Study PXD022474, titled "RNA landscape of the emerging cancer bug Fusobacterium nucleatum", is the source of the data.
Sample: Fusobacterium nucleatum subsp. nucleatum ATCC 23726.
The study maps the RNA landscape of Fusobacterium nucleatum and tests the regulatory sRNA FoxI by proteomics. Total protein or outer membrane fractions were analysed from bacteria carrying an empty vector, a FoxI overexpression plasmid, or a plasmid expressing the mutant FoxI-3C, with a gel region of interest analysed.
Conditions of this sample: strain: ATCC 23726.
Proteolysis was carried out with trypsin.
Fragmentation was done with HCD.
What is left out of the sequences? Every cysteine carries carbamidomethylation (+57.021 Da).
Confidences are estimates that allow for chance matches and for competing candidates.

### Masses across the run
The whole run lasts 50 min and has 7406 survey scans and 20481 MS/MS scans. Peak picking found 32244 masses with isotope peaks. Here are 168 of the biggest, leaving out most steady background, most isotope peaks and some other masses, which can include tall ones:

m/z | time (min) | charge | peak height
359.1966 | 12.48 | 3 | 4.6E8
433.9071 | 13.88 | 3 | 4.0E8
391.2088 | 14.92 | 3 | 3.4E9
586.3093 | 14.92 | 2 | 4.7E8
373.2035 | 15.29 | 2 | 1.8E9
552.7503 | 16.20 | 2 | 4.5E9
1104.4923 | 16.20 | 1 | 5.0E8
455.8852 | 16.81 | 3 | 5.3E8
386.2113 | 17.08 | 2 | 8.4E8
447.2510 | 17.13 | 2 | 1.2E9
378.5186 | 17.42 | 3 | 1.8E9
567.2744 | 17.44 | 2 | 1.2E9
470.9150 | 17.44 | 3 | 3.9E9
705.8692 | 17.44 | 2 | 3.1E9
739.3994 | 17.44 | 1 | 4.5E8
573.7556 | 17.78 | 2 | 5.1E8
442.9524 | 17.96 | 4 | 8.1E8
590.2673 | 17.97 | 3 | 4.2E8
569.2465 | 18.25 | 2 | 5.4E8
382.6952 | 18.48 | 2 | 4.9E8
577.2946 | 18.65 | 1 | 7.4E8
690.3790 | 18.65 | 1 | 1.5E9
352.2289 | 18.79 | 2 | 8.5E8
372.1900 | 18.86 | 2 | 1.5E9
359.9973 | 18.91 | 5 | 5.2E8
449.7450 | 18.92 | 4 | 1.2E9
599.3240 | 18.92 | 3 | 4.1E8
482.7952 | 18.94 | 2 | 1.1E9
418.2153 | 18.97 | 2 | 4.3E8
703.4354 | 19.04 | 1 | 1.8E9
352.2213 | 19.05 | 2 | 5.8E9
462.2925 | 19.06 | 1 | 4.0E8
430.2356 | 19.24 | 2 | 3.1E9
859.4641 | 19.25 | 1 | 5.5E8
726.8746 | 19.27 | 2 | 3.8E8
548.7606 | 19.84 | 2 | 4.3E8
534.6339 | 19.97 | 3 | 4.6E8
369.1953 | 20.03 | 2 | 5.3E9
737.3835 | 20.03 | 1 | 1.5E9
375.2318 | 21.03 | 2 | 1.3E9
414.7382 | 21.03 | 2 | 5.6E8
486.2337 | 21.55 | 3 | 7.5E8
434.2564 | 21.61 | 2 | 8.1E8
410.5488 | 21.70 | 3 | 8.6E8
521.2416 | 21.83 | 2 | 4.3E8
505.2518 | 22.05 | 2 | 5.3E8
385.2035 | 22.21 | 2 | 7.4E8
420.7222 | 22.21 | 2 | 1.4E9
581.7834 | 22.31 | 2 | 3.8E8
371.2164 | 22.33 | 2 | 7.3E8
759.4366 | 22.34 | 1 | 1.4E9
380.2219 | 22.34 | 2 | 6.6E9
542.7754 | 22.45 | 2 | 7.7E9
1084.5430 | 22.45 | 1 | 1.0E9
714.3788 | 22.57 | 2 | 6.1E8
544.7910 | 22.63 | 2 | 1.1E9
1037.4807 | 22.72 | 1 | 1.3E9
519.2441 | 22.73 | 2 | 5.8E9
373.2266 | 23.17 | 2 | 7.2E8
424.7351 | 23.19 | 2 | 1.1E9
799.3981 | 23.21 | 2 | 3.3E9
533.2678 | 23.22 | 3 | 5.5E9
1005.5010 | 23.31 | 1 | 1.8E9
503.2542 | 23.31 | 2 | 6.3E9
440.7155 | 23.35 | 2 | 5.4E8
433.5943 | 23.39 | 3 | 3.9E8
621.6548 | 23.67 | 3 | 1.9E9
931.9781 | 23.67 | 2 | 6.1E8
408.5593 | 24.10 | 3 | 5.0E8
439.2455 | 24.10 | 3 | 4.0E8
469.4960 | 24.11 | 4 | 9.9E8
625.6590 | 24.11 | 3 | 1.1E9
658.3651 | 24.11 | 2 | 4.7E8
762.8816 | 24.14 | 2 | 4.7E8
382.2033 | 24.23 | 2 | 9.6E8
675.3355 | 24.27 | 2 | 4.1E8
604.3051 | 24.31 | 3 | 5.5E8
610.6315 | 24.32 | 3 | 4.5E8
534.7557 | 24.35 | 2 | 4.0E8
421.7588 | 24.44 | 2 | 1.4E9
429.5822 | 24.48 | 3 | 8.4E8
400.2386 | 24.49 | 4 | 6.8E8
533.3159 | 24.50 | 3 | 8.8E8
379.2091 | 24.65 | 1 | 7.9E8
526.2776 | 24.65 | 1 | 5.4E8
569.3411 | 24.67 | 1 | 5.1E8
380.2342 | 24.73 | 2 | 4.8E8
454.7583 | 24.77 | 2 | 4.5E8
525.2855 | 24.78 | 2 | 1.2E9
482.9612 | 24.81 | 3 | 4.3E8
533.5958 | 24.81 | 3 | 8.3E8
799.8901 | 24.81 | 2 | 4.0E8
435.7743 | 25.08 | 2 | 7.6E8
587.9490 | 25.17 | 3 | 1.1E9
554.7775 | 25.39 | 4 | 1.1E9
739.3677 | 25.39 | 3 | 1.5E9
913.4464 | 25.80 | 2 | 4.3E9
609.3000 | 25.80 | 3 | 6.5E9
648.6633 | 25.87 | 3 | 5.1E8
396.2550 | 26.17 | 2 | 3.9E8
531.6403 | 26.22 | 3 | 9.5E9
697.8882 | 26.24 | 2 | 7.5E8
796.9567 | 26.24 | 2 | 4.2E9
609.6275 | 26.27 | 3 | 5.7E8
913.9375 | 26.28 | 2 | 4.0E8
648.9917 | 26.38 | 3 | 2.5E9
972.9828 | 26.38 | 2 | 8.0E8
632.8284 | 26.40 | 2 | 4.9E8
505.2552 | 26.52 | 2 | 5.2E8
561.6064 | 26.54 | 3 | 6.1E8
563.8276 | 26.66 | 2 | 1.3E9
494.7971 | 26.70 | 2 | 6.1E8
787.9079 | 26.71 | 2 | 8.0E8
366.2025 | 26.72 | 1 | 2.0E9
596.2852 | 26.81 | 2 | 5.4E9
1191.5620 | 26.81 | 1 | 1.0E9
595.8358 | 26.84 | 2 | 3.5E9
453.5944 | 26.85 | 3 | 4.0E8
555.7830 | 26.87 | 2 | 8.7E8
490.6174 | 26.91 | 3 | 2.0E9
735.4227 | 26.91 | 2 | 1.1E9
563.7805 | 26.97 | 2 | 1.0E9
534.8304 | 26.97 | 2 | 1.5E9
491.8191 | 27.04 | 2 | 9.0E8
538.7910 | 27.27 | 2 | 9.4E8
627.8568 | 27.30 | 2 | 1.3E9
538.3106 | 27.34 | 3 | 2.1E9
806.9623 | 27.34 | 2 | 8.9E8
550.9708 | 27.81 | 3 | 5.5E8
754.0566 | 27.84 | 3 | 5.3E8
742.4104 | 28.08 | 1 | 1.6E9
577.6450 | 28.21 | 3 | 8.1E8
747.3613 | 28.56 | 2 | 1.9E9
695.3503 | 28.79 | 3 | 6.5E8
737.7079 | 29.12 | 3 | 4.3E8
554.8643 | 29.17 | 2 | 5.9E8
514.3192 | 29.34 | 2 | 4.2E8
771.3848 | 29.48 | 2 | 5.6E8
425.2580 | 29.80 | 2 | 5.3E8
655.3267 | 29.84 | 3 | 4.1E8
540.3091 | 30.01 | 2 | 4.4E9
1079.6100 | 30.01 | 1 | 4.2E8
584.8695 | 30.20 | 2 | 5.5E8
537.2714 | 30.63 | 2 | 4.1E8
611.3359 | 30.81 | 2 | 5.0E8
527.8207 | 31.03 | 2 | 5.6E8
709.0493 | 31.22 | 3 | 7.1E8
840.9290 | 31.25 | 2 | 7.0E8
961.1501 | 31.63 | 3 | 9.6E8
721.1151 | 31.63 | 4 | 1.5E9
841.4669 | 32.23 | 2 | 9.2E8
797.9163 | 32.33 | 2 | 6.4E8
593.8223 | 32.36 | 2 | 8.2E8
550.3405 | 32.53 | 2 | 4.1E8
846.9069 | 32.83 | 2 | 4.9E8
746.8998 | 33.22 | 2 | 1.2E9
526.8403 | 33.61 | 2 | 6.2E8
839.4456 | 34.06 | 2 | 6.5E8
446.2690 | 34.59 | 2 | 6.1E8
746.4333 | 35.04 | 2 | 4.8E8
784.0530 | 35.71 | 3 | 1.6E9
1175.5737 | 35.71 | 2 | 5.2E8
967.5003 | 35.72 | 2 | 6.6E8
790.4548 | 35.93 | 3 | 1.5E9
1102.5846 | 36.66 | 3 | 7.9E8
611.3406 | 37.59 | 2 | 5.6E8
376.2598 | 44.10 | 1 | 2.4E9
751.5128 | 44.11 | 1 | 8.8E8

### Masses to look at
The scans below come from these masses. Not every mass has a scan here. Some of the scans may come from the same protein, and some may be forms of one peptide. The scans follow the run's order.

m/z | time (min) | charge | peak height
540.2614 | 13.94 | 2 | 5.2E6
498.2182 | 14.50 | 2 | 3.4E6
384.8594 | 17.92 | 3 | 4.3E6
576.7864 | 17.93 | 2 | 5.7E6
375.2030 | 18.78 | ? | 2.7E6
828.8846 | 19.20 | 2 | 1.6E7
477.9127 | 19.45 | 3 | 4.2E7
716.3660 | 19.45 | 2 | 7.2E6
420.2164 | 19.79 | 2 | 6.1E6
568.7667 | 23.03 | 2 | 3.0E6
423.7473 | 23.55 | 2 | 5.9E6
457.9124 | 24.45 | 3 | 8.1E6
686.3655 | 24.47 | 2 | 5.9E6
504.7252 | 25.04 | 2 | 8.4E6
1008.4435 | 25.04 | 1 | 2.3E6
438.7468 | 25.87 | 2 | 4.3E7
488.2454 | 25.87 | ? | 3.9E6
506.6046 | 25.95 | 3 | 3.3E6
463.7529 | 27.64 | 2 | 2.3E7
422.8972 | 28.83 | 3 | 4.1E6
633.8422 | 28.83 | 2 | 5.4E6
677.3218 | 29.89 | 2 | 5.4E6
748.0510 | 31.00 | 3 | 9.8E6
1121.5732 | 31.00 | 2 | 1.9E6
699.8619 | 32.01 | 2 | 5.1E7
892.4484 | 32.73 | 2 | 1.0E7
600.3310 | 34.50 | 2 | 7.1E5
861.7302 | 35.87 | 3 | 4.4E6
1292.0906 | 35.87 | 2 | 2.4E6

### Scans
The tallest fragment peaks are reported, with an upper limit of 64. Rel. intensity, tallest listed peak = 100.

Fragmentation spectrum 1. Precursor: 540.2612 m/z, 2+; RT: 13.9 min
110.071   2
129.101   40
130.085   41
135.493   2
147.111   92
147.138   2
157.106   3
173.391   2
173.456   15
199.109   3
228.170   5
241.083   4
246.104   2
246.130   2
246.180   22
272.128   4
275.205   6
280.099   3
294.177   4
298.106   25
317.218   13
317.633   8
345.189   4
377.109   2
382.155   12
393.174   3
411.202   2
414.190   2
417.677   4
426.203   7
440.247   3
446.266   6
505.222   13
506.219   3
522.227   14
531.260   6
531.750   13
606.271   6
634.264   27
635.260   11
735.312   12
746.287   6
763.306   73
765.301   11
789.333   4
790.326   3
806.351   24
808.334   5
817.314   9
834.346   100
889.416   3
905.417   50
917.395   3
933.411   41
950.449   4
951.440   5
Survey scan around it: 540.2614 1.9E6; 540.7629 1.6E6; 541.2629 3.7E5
Labelled peaks: y1 at 147.111, y2 at 246.180, y3 at 317.218, y4 at 446.266, b3 at 345.189, b4 at 505.222, b5 at 634.264, b5++ at 317.633, b6 at 763.306, b6++ at 382.155, b7 at 834.346, b7++ at 417.677, b8 at 933.411, y1-H2O at 129.101, y1-NH3 at 130.085, y2-H2O at 228.170, y8-H2O at 905.417, b6-NH3 at 746.287, b7-NH3 at 817.314, a5 at 606.271, a6 at 735.312, a7 at 806.351, parent-H2O++ at 531.260, parent-NH3++ at 531.750
Putative IDs:
* RTSCEEAVK	99%

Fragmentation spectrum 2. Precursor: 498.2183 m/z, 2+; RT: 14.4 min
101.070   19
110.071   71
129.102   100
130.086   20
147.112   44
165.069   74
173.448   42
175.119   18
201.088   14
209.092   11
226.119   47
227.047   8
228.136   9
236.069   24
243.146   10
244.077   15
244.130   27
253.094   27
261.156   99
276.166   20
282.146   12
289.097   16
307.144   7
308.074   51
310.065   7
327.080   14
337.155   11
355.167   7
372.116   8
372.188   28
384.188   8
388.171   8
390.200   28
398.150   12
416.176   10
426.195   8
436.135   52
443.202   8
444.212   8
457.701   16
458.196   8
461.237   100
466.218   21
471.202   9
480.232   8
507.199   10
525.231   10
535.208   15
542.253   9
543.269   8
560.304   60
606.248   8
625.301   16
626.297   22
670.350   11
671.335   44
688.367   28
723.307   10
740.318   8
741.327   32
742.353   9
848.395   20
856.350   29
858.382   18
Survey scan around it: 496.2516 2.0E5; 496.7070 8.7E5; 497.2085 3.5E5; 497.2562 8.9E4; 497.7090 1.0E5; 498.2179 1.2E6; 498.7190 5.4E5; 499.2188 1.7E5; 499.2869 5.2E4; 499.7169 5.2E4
Labelled peaks: y1 at 147.112, y2 at 261.156, y3 at 390.200, y4 at 461.237, y5 at 560.304, y6 at 688.367, y7 at 848.395, b2 at 308.074, b3 at 436.135, b4 at 535.208, b5 at 606.248, y1-H2O at 129.102, y1-NH3 at 130.086, y2-H2O at 243.146, y2-NH3 at 244.130, y3-H2O at 372.188, y4-NH3 at 444.212, y6-H2O at 670.350, y6-NH3 at 671.335, b2-CH4SO at 244.077, b4-CH4SO at 471.202, parent-CH4SO++ at 466.218, AE internal at 201.088, QV internal at 228.136, CQ internal at 289.097, imm. Q at 101.070
Putative IDs:
* M[Oxidation]CQVAENK	99%

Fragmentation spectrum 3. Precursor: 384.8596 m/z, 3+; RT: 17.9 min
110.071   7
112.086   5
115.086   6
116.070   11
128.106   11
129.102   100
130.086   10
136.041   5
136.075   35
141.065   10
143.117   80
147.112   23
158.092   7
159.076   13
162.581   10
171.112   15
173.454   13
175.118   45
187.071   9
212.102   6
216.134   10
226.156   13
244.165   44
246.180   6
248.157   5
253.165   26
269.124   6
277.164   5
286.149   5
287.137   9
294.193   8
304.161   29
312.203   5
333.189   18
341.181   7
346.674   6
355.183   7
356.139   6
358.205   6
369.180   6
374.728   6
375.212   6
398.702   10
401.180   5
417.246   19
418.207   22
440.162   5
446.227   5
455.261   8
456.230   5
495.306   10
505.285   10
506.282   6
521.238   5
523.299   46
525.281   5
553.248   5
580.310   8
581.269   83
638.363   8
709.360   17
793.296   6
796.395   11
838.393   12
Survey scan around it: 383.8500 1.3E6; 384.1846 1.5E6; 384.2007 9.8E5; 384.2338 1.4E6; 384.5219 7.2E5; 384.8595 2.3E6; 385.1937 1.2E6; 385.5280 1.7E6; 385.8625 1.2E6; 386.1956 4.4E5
Labelled peaks: y1 at 175.118, y2 at 304.161, y3 at 418.207, y4 at 581.269, y5 at 709.360, y5++ at 355.183, y6 at 796.395, y6++ at 398.702, b2 at 171.112, y1-NH3 at 158.092, y2-H2O at 286.149, y2-NH3 at 287.137, y3-NH3 at 401.180, y5-NH3++ at 346.674, a2 at 143.117, imm. R-NH3 at 112.086, imm. Y at 136.075
Putative IDs:
* GLADSKYNER	99%

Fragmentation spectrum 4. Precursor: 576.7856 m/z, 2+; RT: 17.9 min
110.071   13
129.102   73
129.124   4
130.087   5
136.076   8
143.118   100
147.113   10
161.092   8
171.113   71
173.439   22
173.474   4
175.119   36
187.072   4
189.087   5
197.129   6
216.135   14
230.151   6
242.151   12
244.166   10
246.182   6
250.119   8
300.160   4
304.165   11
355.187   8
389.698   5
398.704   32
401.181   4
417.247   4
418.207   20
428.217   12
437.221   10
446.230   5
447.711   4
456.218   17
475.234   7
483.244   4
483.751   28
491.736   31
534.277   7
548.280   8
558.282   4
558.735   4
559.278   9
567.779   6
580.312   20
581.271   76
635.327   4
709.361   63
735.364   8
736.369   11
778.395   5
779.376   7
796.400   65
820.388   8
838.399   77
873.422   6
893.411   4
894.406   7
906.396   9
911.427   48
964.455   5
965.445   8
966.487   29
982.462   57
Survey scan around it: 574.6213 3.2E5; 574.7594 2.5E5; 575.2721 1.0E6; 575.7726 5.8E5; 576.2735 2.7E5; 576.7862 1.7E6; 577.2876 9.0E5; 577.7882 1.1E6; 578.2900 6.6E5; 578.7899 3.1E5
The same neutral mass as scan 3, at another charge and at about the same time. Recurring here: scan 3's y1, y2, y3, y4, y5, y5++, y6 and y6++.
Labelled peaks: y1 at 175.119, y2 at 304.165, y3 at 418.207, y4 at 581.271, y5 at 709.361, y5++ at 355.187, y6 at 796.400, y6++ at 398.704, y7 at 911.427, y7++ at 456.218, y8 at 982.462, y8++ at 491.736, y9++ at 548.280, b2 at 171.113, b3 at 242.151, b7 at 735.364, y3-NH3 at 401.181, y6-H2O at 778.395, y6-NH3 at 779.376, y6-H2O++ at 389.698, y7-H2O at 893.411, y7-NH3 at 894.406, y8-H2O at 964.455, y8-NH3 at 965.445, a2 at 143.118, parent-H2O++ at 567.779, AD internal at 187.072, SK internal at 216.135, LAD internal at 300.160, imm. Y at 136.076
Putative IDs:
* GLADSKYNER	99%

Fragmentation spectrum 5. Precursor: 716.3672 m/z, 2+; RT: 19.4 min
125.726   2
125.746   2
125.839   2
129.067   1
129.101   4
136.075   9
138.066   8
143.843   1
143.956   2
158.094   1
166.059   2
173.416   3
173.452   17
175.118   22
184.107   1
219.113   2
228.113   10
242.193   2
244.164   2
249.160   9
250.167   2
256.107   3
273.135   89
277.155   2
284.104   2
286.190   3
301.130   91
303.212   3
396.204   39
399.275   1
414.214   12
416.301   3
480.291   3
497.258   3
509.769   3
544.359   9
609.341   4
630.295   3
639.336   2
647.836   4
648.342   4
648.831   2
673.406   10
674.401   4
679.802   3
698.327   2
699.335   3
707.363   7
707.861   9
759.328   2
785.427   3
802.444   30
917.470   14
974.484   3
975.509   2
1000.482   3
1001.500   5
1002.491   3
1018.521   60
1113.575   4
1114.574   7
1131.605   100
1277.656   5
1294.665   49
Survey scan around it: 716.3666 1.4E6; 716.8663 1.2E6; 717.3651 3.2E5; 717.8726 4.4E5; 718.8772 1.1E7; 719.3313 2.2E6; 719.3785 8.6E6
Labelled peaks: y1 at 175.118, y2 at 303.212, y3 at 416.301, y4 at 544.359, y5 at 673.406, y6 at 802.444, y7 at 917.470, y8 at 1018.521, y8++ at 509.769, y9 at 1131.605, y10 at 1294.665, y10++ at 647.836, b2 at 301.130, b3 at 414.214, b5 at 630.295, b6 at 759.328, y1-NH3 at 158.094, y2-NH3 at 286.190, y3-NH3 at 399.275, y6-NH3 at 785.427, y8-NH3 at 1001.500, y9-H2O at 1113.575, y9-NH3 at 1114.574, y10-NH3 at 1277.656, b3-H2O at 396.204, b4-H2O at 497.258, a2 at 273.135, parent-H2O++ at 707.363, parent-NH3++ at 707.861, YI-CO internal at 249.160, YI internal at 277.155, imm. Y at 136.075, y10++ M+1 at 648.342
Putative IDs:
* HYITDEEQLKR	99%

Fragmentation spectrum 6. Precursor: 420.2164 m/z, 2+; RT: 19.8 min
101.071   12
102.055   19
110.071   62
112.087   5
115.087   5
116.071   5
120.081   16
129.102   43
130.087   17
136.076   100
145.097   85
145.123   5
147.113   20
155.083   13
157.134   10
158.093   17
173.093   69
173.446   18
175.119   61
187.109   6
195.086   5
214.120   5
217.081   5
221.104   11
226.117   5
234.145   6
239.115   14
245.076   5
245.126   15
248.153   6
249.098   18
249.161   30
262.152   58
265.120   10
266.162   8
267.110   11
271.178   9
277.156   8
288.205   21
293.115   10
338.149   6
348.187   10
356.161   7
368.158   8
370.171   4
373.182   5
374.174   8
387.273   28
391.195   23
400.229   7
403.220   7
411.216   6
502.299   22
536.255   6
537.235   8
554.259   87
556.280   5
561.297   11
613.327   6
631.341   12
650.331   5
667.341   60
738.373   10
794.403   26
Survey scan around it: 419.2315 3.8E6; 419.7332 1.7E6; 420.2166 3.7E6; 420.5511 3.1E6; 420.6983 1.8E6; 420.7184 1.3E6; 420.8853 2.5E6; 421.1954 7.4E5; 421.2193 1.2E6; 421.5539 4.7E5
Labelled peaks: y1 at 175.119, y2 at 262.152, y3 at 391.195, y4 at 554.259, y5 at 667.341, y6 at 738.373, b2 at 173.093, y1-NH3 at 158.093, y2-NH3 at 245.126, y3-H2O at 373.182, y4-NH3 at 537.235, b2-H2O at 155.083, a2 at 145.097, parent-H2O++ at 411.216, ES internal at 217.081, IY-CO internal at 249.161, YE-CO internal at 265.120, IY internal at 277.156, YE internal at 293.115, imm. E at 102.055, imm. R-NH3 at 112.087, imm. Y at 136.076
Putative IDs:
* TAIYESR	99%
Further peaks fit a co-eluting peptide: AEHKYEDVLR [z=3] - y2 at 288.205, b3 at 338.149, y3 at 387.273, y4 at 502.299, y5 at 631.341, y6 at 794.403

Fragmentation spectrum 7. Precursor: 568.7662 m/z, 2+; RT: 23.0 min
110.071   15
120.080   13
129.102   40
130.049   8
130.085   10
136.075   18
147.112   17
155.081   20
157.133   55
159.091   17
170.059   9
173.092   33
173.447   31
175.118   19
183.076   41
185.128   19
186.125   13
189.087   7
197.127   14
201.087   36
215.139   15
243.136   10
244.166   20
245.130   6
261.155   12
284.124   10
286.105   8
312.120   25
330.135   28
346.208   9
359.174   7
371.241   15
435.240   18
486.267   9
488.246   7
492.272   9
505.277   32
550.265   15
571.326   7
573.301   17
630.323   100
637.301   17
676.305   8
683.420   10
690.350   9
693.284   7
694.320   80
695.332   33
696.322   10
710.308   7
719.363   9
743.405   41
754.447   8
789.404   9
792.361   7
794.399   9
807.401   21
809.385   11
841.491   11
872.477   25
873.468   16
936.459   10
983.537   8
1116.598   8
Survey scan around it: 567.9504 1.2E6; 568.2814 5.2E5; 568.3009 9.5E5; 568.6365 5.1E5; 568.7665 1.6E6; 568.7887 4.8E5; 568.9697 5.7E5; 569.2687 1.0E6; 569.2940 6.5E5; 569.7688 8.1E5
Labelled peaks: y1 at 175.118, y3 at 435.240, y4 at 550.265, y5 at 637.301, y6 at 694.320, y7 at 807.401, y8 at 936.459, b2 at 201.087, b3 at 330.135, y3-CH4SO at 371.241, y4-CH4SO at 486.267, y5-CH4SO at 573.301, y6-CH4SO at 630.323, y6-H2O at 676.305, y7-CH4SO at 743.405, y7-H2O at 789.404, b2-H2O at 183.076, b3-H2O at 312.120, a2 at 173.092
Putative IDs:
* EAELGSDLM[Oxidation]R	99%

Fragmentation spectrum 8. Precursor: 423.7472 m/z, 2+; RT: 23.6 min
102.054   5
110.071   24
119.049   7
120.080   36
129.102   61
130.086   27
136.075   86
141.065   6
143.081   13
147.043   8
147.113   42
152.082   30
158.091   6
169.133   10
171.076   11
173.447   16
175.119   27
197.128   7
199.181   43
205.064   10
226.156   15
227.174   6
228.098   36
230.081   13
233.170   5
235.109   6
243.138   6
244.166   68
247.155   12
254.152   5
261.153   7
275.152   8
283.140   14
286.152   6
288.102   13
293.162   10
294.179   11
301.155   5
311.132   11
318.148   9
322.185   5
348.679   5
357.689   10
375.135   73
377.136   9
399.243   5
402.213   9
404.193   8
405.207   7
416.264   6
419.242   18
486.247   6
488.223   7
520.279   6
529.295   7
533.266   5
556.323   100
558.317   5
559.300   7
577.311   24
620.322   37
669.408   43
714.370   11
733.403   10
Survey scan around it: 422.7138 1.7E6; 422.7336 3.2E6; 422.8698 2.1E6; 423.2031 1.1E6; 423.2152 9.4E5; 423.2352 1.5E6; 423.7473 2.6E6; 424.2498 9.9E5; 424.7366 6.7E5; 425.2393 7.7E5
Labelled peaks: y1 at 175.119, y3 at 416.264, y5 at 620.322, y6 at 733.403, b2 at 227.174, y1-NH3 at 158.091, y2-NH3 at 286.152, y5-CH4SO at 556.323, y6-CH4SO at 669.408, a2 at 199.181
Putative IDs:
* ILGM[Oxidation]LQR	55%

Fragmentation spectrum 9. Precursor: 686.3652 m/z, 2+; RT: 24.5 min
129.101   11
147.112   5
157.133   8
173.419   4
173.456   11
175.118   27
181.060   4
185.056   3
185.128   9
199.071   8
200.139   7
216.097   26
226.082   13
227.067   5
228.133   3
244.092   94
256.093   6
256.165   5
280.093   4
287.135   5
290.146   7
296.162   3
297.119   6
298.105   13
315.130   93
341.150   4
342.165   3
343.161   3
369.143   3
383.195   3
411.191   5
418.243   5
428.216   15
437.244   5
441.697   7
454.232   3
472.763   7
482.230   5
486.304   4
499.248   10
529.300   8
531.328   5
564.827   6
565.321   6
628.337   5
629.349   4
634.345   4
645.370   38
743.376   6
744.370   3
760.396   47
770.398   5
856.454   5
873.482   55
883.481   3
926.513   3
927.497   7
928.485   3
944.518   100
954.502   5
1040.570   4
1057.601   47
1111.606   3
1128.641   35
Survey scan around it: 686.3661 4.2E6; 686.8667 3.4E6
Labelled peaks: y1 at 175.118, y2 at 290.146, y3 at 418.243, y4 at 531.328, y5 at 645.370, y6 at 760.396, y7 at 873.482, y7++ at 437.244, y8 at 944.518, y8++ at 472.763, y9 at 1057.601, y9++ at 529.300, y10 at 1128.641, y10++ at 564.827, y11++ at 629.349, b2 at 244.092, b3 at 315.130, b4 at 428.216, b5 at 499.248, b9 at 954.502, y5-NH3 at 628.337, y6-NH3 at 743.376, y7-NH3 at 856.454, y8-H2O at 926.513, y8-NH3 at 927.497, y9-NH3 at 1040.570, y10-NH3 at 1111.606, b2-H2O at 226.082, b2-NH3 at 227.067, b3-H2O at 297.119, b3-NH3 at 298.105, b4-NH3 at 411.191, b5-NH3 at 482.230, a2 at 216.097, a3 at 287.135, AL-CO internal at 157.133, AL internal at 185.128, NL-CO internal at 200.139, NL internal at 228.133, ALA internal at 256.165, IDN internal at 343.161
Putative IDs:
* NEALAIDNLKDR	99%

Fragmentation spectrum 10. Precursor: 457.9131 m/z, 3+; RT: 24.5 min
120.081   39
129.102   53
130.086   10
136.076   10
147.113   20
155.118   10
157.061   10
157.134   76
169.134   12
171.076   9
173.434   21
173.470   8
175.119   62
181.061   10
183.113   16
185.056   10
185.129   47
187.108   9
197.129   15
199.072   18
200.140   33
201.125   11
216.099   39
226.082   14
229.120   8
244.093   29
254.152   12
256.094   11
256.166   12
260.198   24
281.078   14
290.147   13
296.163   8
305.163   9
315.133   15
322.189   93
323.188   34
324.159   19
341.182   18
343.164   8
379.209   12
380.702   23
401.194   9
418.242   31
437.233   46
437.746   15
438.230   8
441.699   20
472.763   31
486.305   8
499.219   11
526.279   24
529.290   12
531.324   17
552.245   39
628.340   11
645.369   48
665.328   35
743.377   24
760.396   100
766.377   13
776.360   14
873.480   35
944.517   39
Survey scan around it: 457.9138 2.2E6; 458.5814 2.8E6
The same neutral mass as scan 9, in a different charge state and at about the same time. Recurring here: that scan's y2, y3, y4, y5, y6, y7, y8 and y8++.
Labelled peaks: y1 at 175.119, y2 at 290.147, y3 at 418.242, y4 at 531.324, y5 at 645.369, y5++ at 323.188, y6 at 760.396, y6++ at 380.702, y7 at 873.480, y8 at 944.517, y8++ at 472.763, b2 at 244.093, b3 at 315.133, y5-NH3 at 628.340, y6-NH3 at 743.377, b2-H2O at 226.082, a2 at 216.099, ALA internal at 256.166, IDN internal at 343.164
Putative IDs:
* NEALAIDNLKDR	99%

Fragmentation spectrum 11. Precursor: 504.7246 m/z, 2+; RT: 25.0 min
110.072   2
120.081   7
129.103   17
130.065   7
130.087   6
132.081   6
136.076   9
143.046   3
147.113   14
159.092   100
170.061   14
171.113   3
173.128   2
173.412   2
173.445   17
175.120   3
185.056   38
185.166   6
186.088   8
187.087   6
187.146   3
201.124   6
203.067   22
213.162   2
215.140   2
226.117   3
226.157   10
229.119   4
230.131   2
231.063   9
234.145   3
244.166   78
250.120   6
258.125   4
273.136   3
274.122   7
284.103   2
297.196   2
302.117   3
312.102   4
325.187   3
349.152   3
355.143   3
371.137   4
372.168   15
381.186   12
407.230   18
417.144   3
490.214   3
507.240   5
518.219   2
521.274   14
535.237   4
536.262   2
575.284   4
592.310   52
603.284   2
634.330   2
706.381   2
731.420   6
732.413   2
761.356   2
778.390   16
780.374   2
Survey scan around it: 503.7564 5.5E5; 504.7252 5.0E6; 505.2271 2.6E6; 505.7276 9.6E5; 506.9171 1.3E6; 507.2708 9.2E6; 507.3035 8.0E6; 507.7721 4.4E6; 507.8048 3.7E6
Labelled peaks: y1 at 147.113, y2 at 244.166, y3 at 407.230, y4 at 521.274, y5 at 592.310, y6 at 778.390, b2 at 231.063, b3 at 417.144, y1-H2O at 129.103, y1-NH3 at 130.087, y2-H2O at 226.157, y5-NH3 at 575.284, y6-NH3++ at 381.186, a2 at 203.067, AN internal at 186.088, WA-CO internal at 230.131, WA internal at 258.125, DW-CO internal at 274.122, DW internal at 302.117, ANY internal at 349.152, WAN internal at 372.168, imm. Y at 136.076, imm. W at 159.092
Putative IDs:
* DDWANYPK	99%

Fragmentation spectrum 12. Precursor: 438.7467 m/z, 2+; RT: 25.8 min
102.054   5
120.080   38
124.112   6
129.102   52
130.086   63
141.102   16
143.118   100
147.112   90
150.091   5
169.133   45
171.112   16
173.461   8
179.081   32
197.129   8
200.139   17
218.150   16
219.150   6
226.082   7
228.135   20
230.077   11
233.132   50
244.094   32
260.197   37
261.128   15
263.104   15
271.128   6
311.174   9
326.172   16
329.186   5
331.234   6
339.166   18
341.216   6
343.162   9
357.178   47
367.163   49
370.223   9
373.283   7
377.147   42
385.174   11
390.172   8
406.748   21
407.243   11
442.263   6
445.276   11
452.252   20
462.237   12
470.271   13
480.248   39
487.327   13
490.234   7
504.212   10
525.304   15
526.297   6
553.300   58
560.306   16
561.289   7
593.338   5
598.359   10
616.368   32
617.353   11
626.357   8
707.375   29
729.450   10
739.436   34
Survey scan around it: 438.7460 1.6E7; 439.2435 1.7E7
Labelled peaks: y1 at 147.112, y2 at 260.197, y3 at 373.283, y4 at 487.327, y5 at 616.368, y6 at 729.450, b2 at 261.128, b3 at 390.172, b4 at 504.212, y1-H2O at 129.102, y1-NH3 at 130.086, y5-H2O at 598.359, b2-CH4SO at 197.129, b3-CH4SO at 326.172, b5-CH4SO at 553.300, a2 at 233.132, parent-CH4SO++ at 406.748, LEN-H2O internal at 339.166, LEN internal at 357.178, imm. E at 102.054
Putative IDs:
* M[Oxidation]LENLIK	99%

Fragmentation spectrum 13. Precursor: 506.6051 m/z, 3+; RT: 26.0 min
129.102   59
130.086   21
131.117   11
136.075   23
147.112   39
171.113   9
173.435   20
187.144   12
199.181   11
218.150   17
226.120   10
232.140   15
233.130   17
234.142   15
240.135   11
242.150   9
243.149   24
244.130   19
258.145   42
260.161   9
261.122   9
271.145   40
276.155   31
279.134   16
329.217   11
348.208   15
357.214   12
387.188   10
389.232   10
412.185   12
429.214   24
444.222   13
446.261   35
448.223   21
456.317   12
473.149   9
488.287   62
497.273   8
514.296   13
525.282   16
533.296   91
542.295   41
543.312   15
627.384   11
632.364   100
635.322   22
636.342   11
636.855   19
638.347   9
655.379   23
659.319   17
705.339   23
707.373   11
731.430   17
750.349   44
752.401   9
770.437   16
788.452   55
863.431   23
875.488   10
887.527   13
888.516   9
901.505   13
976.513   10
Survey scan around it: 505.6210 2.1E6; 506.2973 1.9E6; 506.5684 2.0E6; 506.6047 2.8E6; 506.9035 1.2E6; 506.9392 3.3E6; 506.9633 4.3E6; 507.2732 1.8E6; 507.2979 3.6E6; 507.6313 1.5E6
Labelled peaks: y1 at 147.112, y5 at 635.322, y6 at 750.349, y7 at 863.431, y8 at 976.513, b2 at 244.130, b4 at 429.214, b5 at 542.295, b6 at 655.379, y1-H2O at 129.102, y1-NH3 at 130.086, b2-H2O at 226.120, b4-NH3 at 412.185, b6-NH3 at 638.347, a6 at 627.384
Putative IDs:
* KDNAILLDCNTLK	99%
Further peaks fit a co-eluting peptide: KITISTSGVVSGIEK [z=3] - y2 at 276.155, y4 at 446.261, b4 at 456.317, y5 at 533.296, y6 at 632.364, b7 at 731.430, b8 at 788.452, y9 at 875.488, b9 at 887.527

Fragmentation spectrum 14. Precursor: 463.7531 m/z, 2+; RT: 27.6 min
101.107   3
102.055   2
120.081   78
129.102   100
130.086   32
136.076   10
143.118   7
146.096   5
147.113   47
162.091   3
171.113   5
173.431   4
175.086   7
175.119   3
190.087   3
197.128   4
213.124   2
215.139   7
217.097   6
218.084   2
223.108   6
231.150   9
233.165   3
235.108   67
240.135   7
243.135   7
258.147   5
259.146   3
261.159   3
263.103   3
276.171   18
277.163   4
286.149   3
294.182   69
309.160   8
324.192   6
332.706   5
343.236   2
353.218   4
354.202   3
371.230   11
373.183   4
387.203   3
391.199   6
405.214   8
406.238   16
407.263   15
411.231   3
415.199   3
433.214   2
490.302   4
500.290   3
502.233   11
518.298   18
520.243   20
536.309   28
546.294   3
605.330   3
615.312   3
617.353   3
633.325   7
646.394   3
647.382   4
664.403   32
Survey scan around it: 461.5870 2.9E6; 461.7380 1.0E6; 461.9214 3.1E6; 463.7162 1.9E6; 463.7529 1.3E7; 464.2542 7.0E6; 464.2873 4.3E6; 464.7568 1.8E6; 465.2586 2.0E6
Labelled peaks: y1 at 147.113, y2 at 294.182, y3 at 407.263, y4 at 536.309, y5 at 664.403, y5++ at 332.706, y6++ at 406.238, b2 at 263.103, b3 at 391.199, b4 at 520.243, b5 at 633.325, y1-H2O at 129.102, y1-NH3 at 130.086, y2-H2O at 276.171, y4-H2O at 518.298, y5-H2O at 646.394, y5-NH3 at 647.382, y5-NH3++ at 324.192, b4-H2O at 502.233, b5-H2O at 615.312, a2 at 235.108, a5 at 605.330, EI-CO internal at 215.139, IF-CO internal at 233.165, KE-H2O internal at 240.135, EI internal at 243.135, KE internal at 258.147, IF internal at 261.159, KEI-H2O internal at 353.218, KEI internal at 371.230, FKE-H2O internal at 387.203, FKE internal at 405.214, imm. K at 101.107, imm. E at 102.055, imm. F at 120.081
Putative IDs:
* DFKEIFK	99%

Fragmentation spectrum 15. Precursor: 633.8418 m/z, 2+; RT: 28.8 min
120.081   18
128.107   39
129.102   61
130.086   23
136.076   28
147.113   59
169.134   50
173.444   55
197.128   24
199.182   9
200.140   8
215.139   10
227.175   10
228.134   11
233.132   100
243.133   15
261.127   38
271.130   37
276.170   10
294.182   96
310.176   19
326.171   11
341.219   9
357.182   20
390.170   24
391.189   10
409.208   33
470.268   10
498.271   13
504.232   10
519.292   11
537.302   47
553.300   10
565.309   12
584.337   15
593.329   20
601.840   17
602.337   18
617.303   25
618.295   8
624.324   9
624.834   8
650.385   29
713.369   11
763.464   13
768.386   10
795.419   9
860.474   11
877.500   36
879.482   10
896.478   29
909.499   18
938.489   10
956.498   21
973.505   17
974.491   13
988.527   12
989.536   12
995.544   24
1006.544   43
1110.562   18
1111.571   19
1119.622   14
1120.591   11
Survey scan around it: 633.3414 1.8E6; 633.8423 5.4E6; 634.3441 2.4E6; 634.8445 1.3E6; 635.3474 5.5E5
Relative to scan 12, this peptide measures about 390.19 Da heavier. Recurring here: scan 12's b2, b3 and y1. Shifted by that mass: scan 12's y2 to 650.385 (y5 here), y3 to 763.464 (y6 here), y4 to 877.500 (y7 here), y5 to 1006.544 (y8 here), y6 to 1119.622 (y9 here).
Labelled peaks: y1 at 147.113, y2 at 294.182, y3 at 409.208, y4 at 537.302, y5 at 650.385, y6 at 763.464, y7 at 877.500, y8 at 1006.544, y9 at 1119.622, b2 at 261.127, b3 at 390.170, b5 at 617.303, b8 at 973.505, b9 at 1120.591, y1-H2O at 129.102, y1-NH3 at 130.086, y2-H2O at 276.170, y4-H2O at 519.292, y7-NH3 at 860.474, y8-H2O at 988.527, y8-NH3 at 989.536, b2-CH4SO at 197.128, b3-CH4SO at 326.171, b5-CH4SO at 553.300, b8-CH4SO at 909.499, a2 at 233.132, parent-CH4SO++ at 601.840, parent-H2O++ at 624.834, LI-CO internal at 199.182, NL-CO internal at 200.140, LE-CO internal at 215.139, LI internal at 227.175, NL internal at 228.134, LE internal at 243.133, NLI internal at 341.219, imm. F at 120.081, parent-CH4SO++ M+1 at 602.337
Putative IDs:
* M[Oxidation]LENLIKDFK	99%

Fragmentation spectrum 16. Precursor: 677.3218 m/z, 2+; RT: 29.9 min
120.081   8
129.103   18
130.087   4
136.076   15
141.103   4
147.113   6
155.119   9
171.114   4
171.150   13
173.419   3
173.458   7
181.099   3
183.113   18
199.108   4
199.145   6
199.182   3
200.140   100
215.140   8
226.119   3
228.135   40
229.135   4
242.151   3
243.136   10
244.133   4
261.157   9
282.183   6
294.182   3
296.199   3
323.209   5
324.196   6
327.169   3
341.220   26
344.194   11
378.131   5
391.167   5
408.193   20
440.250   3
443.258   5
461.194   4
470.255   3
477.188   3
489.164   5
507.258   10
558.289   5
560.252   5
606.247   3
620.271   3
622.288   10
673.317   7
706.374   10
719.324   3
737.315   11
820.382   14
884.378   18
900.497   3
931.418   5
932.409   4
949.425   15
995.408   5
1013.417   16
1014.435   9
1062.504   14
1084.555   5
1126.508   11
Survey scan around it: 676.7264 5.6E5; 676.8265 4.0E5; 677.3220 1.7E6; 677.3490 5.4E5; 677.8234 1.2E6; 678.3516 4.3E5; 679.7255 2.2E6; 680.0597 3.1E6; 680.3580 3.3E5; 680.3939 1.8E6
Labelled peaks: y1 at 147.113, y2 at 261.157, y3 at 408.193, y4 at 507.258, y5 at 622.288, y6 at 737.315, y7 at 884.378, y8 at 1013.417, y9 at 1126.508, b2 at 228.135, b3 at 341.220, b4 at 470.255, y1-H2O at 129.103, y1-NH3 at 130.087, y2-NH3 at 244.133, y3-CH4SO at 344.194, y3-NH3 at 391.167, y5-CH4SO at 558.289, y6-CH4SO at 673.317, y7-CH4SO at 820.382, y8-CH4SO at 949.425, y8-H2O at 995.408, b3-H2O at 323.209, b3-NH3 at 324.196, a2 at 200.140, LE-CO internal at 215.140, LE internal at 243.136, FDD internal at 378.131, imm. F at 120.081
Putative IDs:
* NLLEFDDVM[Oxidation]NK	99%

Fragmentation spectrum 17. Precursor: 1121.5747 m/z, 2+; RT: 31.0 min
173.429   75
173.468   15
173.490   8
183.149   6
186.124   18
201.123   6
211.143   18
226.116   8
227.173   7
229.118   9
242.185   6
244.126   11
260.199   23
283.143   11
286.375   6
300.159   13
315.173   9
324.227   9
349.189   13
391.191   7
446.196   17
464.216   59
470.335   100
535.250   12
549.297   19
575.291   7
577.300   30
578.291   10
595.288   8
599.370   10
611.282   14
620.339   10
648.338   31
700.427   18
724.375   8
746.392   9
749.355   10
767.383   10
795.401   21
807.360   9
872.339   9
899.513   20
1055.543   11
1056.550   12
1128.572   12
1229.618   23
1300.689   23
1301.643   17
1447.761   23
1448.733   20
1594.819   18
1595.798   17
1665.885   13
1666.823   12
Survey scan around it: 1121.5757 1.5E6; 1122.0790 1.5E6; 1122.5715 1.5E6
Labelled peaks: y2 at 260.199, y4 at 470.335, y5 at 599.370, y6 at 700.427, y8 at 899.513, y10 at 1128.572, y11 at 1229.618, y12 at 1300.689, y13 at 1447.761, y13++ at 724.375, y14 at 1594.819, b3 at 349.189, b4 at 464.216, b5 at 577.300, b6 at 648.338, b7 at 795.401, b4-H2O at 446.196, a6 at 620.339, PL-CO internal at 183.149, GK internal at 186.124, DI-CO internal at 201.123, PL internal at 211.143, DI internal at 229.118, DIA internal at 300.159, PLL internal at 324.227
Putative IDs:
* YGKDIAFFATNDAQTEPLLK	85%
* YGKDIAFFATNDAQTEPLIK	15%
The I/L forms fit the peaks equally well.

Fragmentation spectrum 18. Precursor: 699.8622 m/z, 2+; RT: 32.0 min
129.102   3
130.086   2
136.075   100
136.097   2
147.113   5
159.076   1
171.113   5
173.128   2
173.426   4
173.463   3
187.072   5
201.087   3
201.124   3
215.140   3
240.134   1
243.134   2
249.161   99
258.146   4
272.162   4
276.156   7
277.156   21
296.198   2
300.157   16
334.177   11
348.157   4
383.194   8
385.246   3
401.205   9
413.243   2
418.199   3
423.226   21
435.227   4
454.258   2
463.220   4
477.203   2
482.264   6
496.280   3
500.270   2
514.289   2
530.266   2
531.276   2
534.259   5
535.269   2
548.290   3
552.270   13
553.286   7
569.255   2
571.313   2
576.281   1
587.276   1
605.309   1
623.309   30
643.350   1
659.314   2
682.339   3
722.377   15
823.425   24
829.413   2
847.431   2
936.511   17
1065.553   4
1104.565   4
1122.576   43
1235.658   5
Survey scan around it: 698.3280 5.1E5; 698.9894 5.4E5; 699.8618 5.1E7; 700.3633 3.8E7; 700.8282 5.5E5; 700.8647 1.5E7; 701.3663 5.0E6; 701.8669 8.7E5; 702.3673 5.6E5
Labelled peaks: y1 at 147.113, y2 at 276.156, y3 at 423.226, y4 at 552.270, y5 at 623.309, y6 at 722.377, y7 at 823.425, y8 at 936.511, y9 at 1065.553, y10 at 1122.576, y11 at 1235.658, b2 at 277.156, b3 at 334.177, b4 at 463.220, y1-H2O at 129.102, y1-NH3 at 130.086, y2-H2O at 258.146, y4-H2O at 534.259, y10-H2O at 1104.565, a2 at 249.161, a4 at 435.227, GE-CO internal at 159.076, LG internal at 171.113, TV-CO internal at 173.128, GE internal at 187.072, AE internal at 201.087, TV internal at 201.124, LT internal at 215.140, EL internal at 243.134, TVA internal at 272.162, LGE internal at 300.157, AEF internal at 348.157, LTVA internal at 385.246, GELT internal at 401.205, LGEL internal at 413.243, AEFE internal at 477.203, imm. Y at 136.075
Putative IDs:
* YLGELTVAEFEK	99%

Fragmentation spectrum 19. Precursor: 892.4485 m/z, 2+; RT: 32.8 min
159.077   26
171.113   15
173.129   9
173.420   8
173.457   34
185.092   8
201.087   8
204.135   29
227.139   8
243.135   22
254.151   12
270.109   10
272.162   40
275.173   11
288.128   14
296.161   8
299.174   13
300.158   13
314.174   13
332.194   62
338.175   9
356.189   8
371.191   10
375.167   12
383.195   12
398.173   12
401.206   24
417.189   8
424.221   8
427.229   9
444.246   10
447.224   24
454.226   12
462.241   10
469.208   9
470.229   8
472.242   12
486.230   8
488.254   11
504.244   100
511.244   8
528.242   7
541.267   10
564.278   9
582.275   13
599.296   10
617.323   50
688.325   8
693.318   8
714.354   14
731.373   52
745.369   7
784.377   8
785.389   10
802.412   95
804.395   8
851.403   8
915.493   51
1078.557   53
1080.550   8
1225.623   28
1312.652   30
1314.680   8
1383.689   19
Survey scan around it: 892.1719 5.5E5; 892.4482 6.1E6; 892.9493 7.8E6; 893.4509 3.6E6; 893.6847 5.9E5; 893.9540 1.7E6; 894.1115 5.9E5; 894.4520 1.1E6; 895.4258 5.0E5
Labelled peaks: y2 at 204.135, y3 at 275.173, y4 at 332.194, y5 at 447.224, y6 at 504.244, y7 at 617.323, y8 at 731.373, y9 at 802.412, y10 at 915.493, y11 at 1078.557, y12 at 1225.623, y13 at 1312.652, y14 at 1383.689, b2 at 159.077, b3 at 272.162, b4 at 401.206, b5 at 472.242, y6-H2O at 486.230, y8-NH3 at 714.354, y9-NH3 at 785.389, b3-H2O at 254.151, b4-H2O at 383.195, b5-H2O at 454.226, b6-H2O at 541.267, b7-H2O at 688.325, b8-H2O at 851.403, a5 at 444.246, GL internal at 171.113, EA internal at 201.087, LE internal at 243.135, LEA-H2O internal at 296.161, IAN internal at 299.174, GLE internal at 300.158, LEA internal at 314.174, SFY internal at 398.173, ASFY internal at 469.208
Putative IDs:
* TGLEASFYIANIGDGAGK	99%

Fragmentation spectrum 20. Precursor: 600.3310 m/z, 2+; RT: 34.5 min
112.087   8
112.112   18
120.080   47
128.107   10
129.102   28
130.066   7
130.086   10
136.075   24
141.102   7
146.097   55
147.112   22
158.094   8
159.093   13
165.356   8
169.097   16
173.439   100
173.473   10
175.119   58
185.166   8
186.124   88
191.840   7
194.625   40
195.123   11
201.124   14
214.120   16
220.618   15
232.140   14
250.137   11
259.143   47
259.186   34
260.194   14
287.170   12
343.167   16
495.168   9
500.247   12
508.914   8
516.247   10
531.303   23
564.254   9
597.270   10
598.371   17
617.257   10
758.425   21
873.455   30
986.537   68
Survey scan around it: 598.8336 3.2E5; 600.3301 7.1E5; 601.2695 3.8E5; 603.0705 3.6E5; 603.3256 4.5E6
Labelled peaks: y1 at 175.119, y2 at 232.140, y4 at 531.303, y6 at 758.425, y7 at 873.455, y8 at 986.537, b2 at 214.120, y1-NH3 at 158.094, a2 at 186.124, imm. R-NH3 at 112.087, imm. W at 159.093
Putative IDs:
* NVLDNIWLGR	99%

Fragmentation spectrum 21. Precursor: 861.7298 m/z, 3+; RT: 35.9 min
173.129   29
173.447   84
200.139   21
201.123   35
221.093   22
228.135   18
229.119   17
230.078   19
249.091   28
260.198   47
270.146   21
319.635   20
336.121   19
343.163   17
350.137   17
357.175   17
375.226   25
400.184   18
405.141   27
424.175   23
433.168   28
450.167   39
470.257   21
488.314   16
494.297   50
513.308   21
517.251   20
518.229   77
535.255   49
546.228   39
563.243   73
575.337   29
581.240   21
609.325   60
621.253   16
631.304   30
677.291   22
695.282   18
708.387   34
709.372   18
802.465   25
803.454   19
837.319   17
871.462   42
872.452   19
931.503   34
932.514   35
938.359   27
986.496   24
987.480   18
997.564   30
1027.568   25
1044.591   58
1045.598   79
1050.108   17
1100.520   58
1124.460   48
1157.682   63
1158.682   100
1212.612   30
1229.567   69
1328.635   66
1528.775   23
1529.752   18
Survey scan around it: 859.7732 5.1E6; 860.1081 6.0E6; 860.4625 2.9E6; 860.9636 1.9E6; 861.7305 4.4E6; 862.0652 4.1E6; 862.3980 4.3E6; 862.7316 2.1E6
Labelled peaks: y2 at 260.198, y4 at 494.297, y5 at 609.325, y6 at 708.387, y7 at 871.462, y8 at 986.496, y9 at 1100.520, y10 at 1229.567, y11 at 1328.635, y13 at 1528.775, b2 at 249.091, b6 at 581.240, b8 at 695.282, b10-H2O at 938.359, b12-H2O at 1124.460, a2 at 221.093, VEN internal at 343.163, DSF internal at 350.137
Putative IDs:
* M[Oxidation]TGAGFGGCTVSIVENDYVDSFIK	99%

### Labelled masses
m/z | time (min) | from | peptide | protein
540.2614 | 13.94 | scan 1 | RTSCEEAVK | galK
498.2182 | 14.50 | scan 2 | M[Oxidation]CQVAENK | galK
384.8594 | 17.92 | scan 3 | GLADSKYNER | galK
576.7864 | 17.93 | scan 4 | GLADSKYNER | galK
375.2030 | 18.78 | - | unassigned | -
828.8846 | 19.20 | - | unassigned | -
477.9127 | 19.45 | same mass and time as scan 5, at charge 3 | HYITDEEQLKR | galK
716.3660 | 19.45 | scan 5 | HYITDEEQLKR | galK
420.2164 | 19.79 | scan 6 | TAIYESR | secA
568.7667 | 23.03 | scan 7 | EAELGSDLM[Oxidation]R | secA
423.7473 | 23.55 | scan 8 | ILGM[Oxidation]LQR (uncertain) | secA, if the peptide is right
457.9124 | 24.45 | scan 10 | NEALAIDNLKDR | secA
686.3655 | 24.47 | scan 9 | NEALAIDNLKDR | secA
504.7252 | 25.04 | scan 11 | DDWANYPK | galK
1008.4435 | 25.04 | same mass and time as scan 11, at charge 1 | DDWANYPK | galK
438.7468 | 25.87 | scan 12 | M[Oxidation]LENLIK | galK
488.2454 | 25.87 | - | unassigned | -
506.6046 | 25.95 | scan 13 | KDNAILLDCNTLK | galK
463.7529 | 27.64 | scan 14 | DFKEIFK | galK
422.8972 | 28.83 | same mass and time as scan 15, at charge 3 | M[Oxidation]LENLIKDFK | galK
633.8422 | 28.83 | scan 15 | M[Oxidation]LENLIKDFK | galK
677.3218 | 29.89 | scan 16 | NLLEFDDVM[Oxidation]NK | secA
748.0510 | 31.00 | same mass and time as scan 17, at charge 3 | YGKDIAFFATNDAQTEPLLK | Lipoprotein (Q8RHU4)
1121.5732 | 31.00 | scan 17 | YGKDIAFFATNDAQTEPLLK | Lipoprotein (Q8RHU4)
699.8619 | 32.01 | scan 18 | YLGELTVAEFEK | a variant or close relative of galK
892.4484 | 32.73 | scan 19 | TGLEASFYIANIGDGAGK | galK
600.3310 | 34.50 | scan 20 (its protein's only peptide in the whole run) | NVLDNIWLGR | mglA (rests on one peptide)
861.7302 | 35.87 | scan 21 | M[Oxidation]TGAGFGGCTVSIVENDYVDSFIK | galK
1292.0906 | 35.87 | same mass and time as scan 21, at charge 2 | M[Oxidation]TGAGFGGCTVSIVENDYVDSFIK | galK

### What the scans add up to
- Scans 1, 2, 3, 4, 5, 11, 12, 13, 14, 15, 18, 19 and 21: 12 peptides of Galactokinase (galK, Q8RHD0) or of its close relatives.
- Scans 6, 7, 9, 10 and 16: 4 peptides of Protein translocase subunit SecA (secA, Q8RI93). These scans cover residues 654-664, 667-685 and 757-766 of its 869 residues. Scan 8 may belong here too.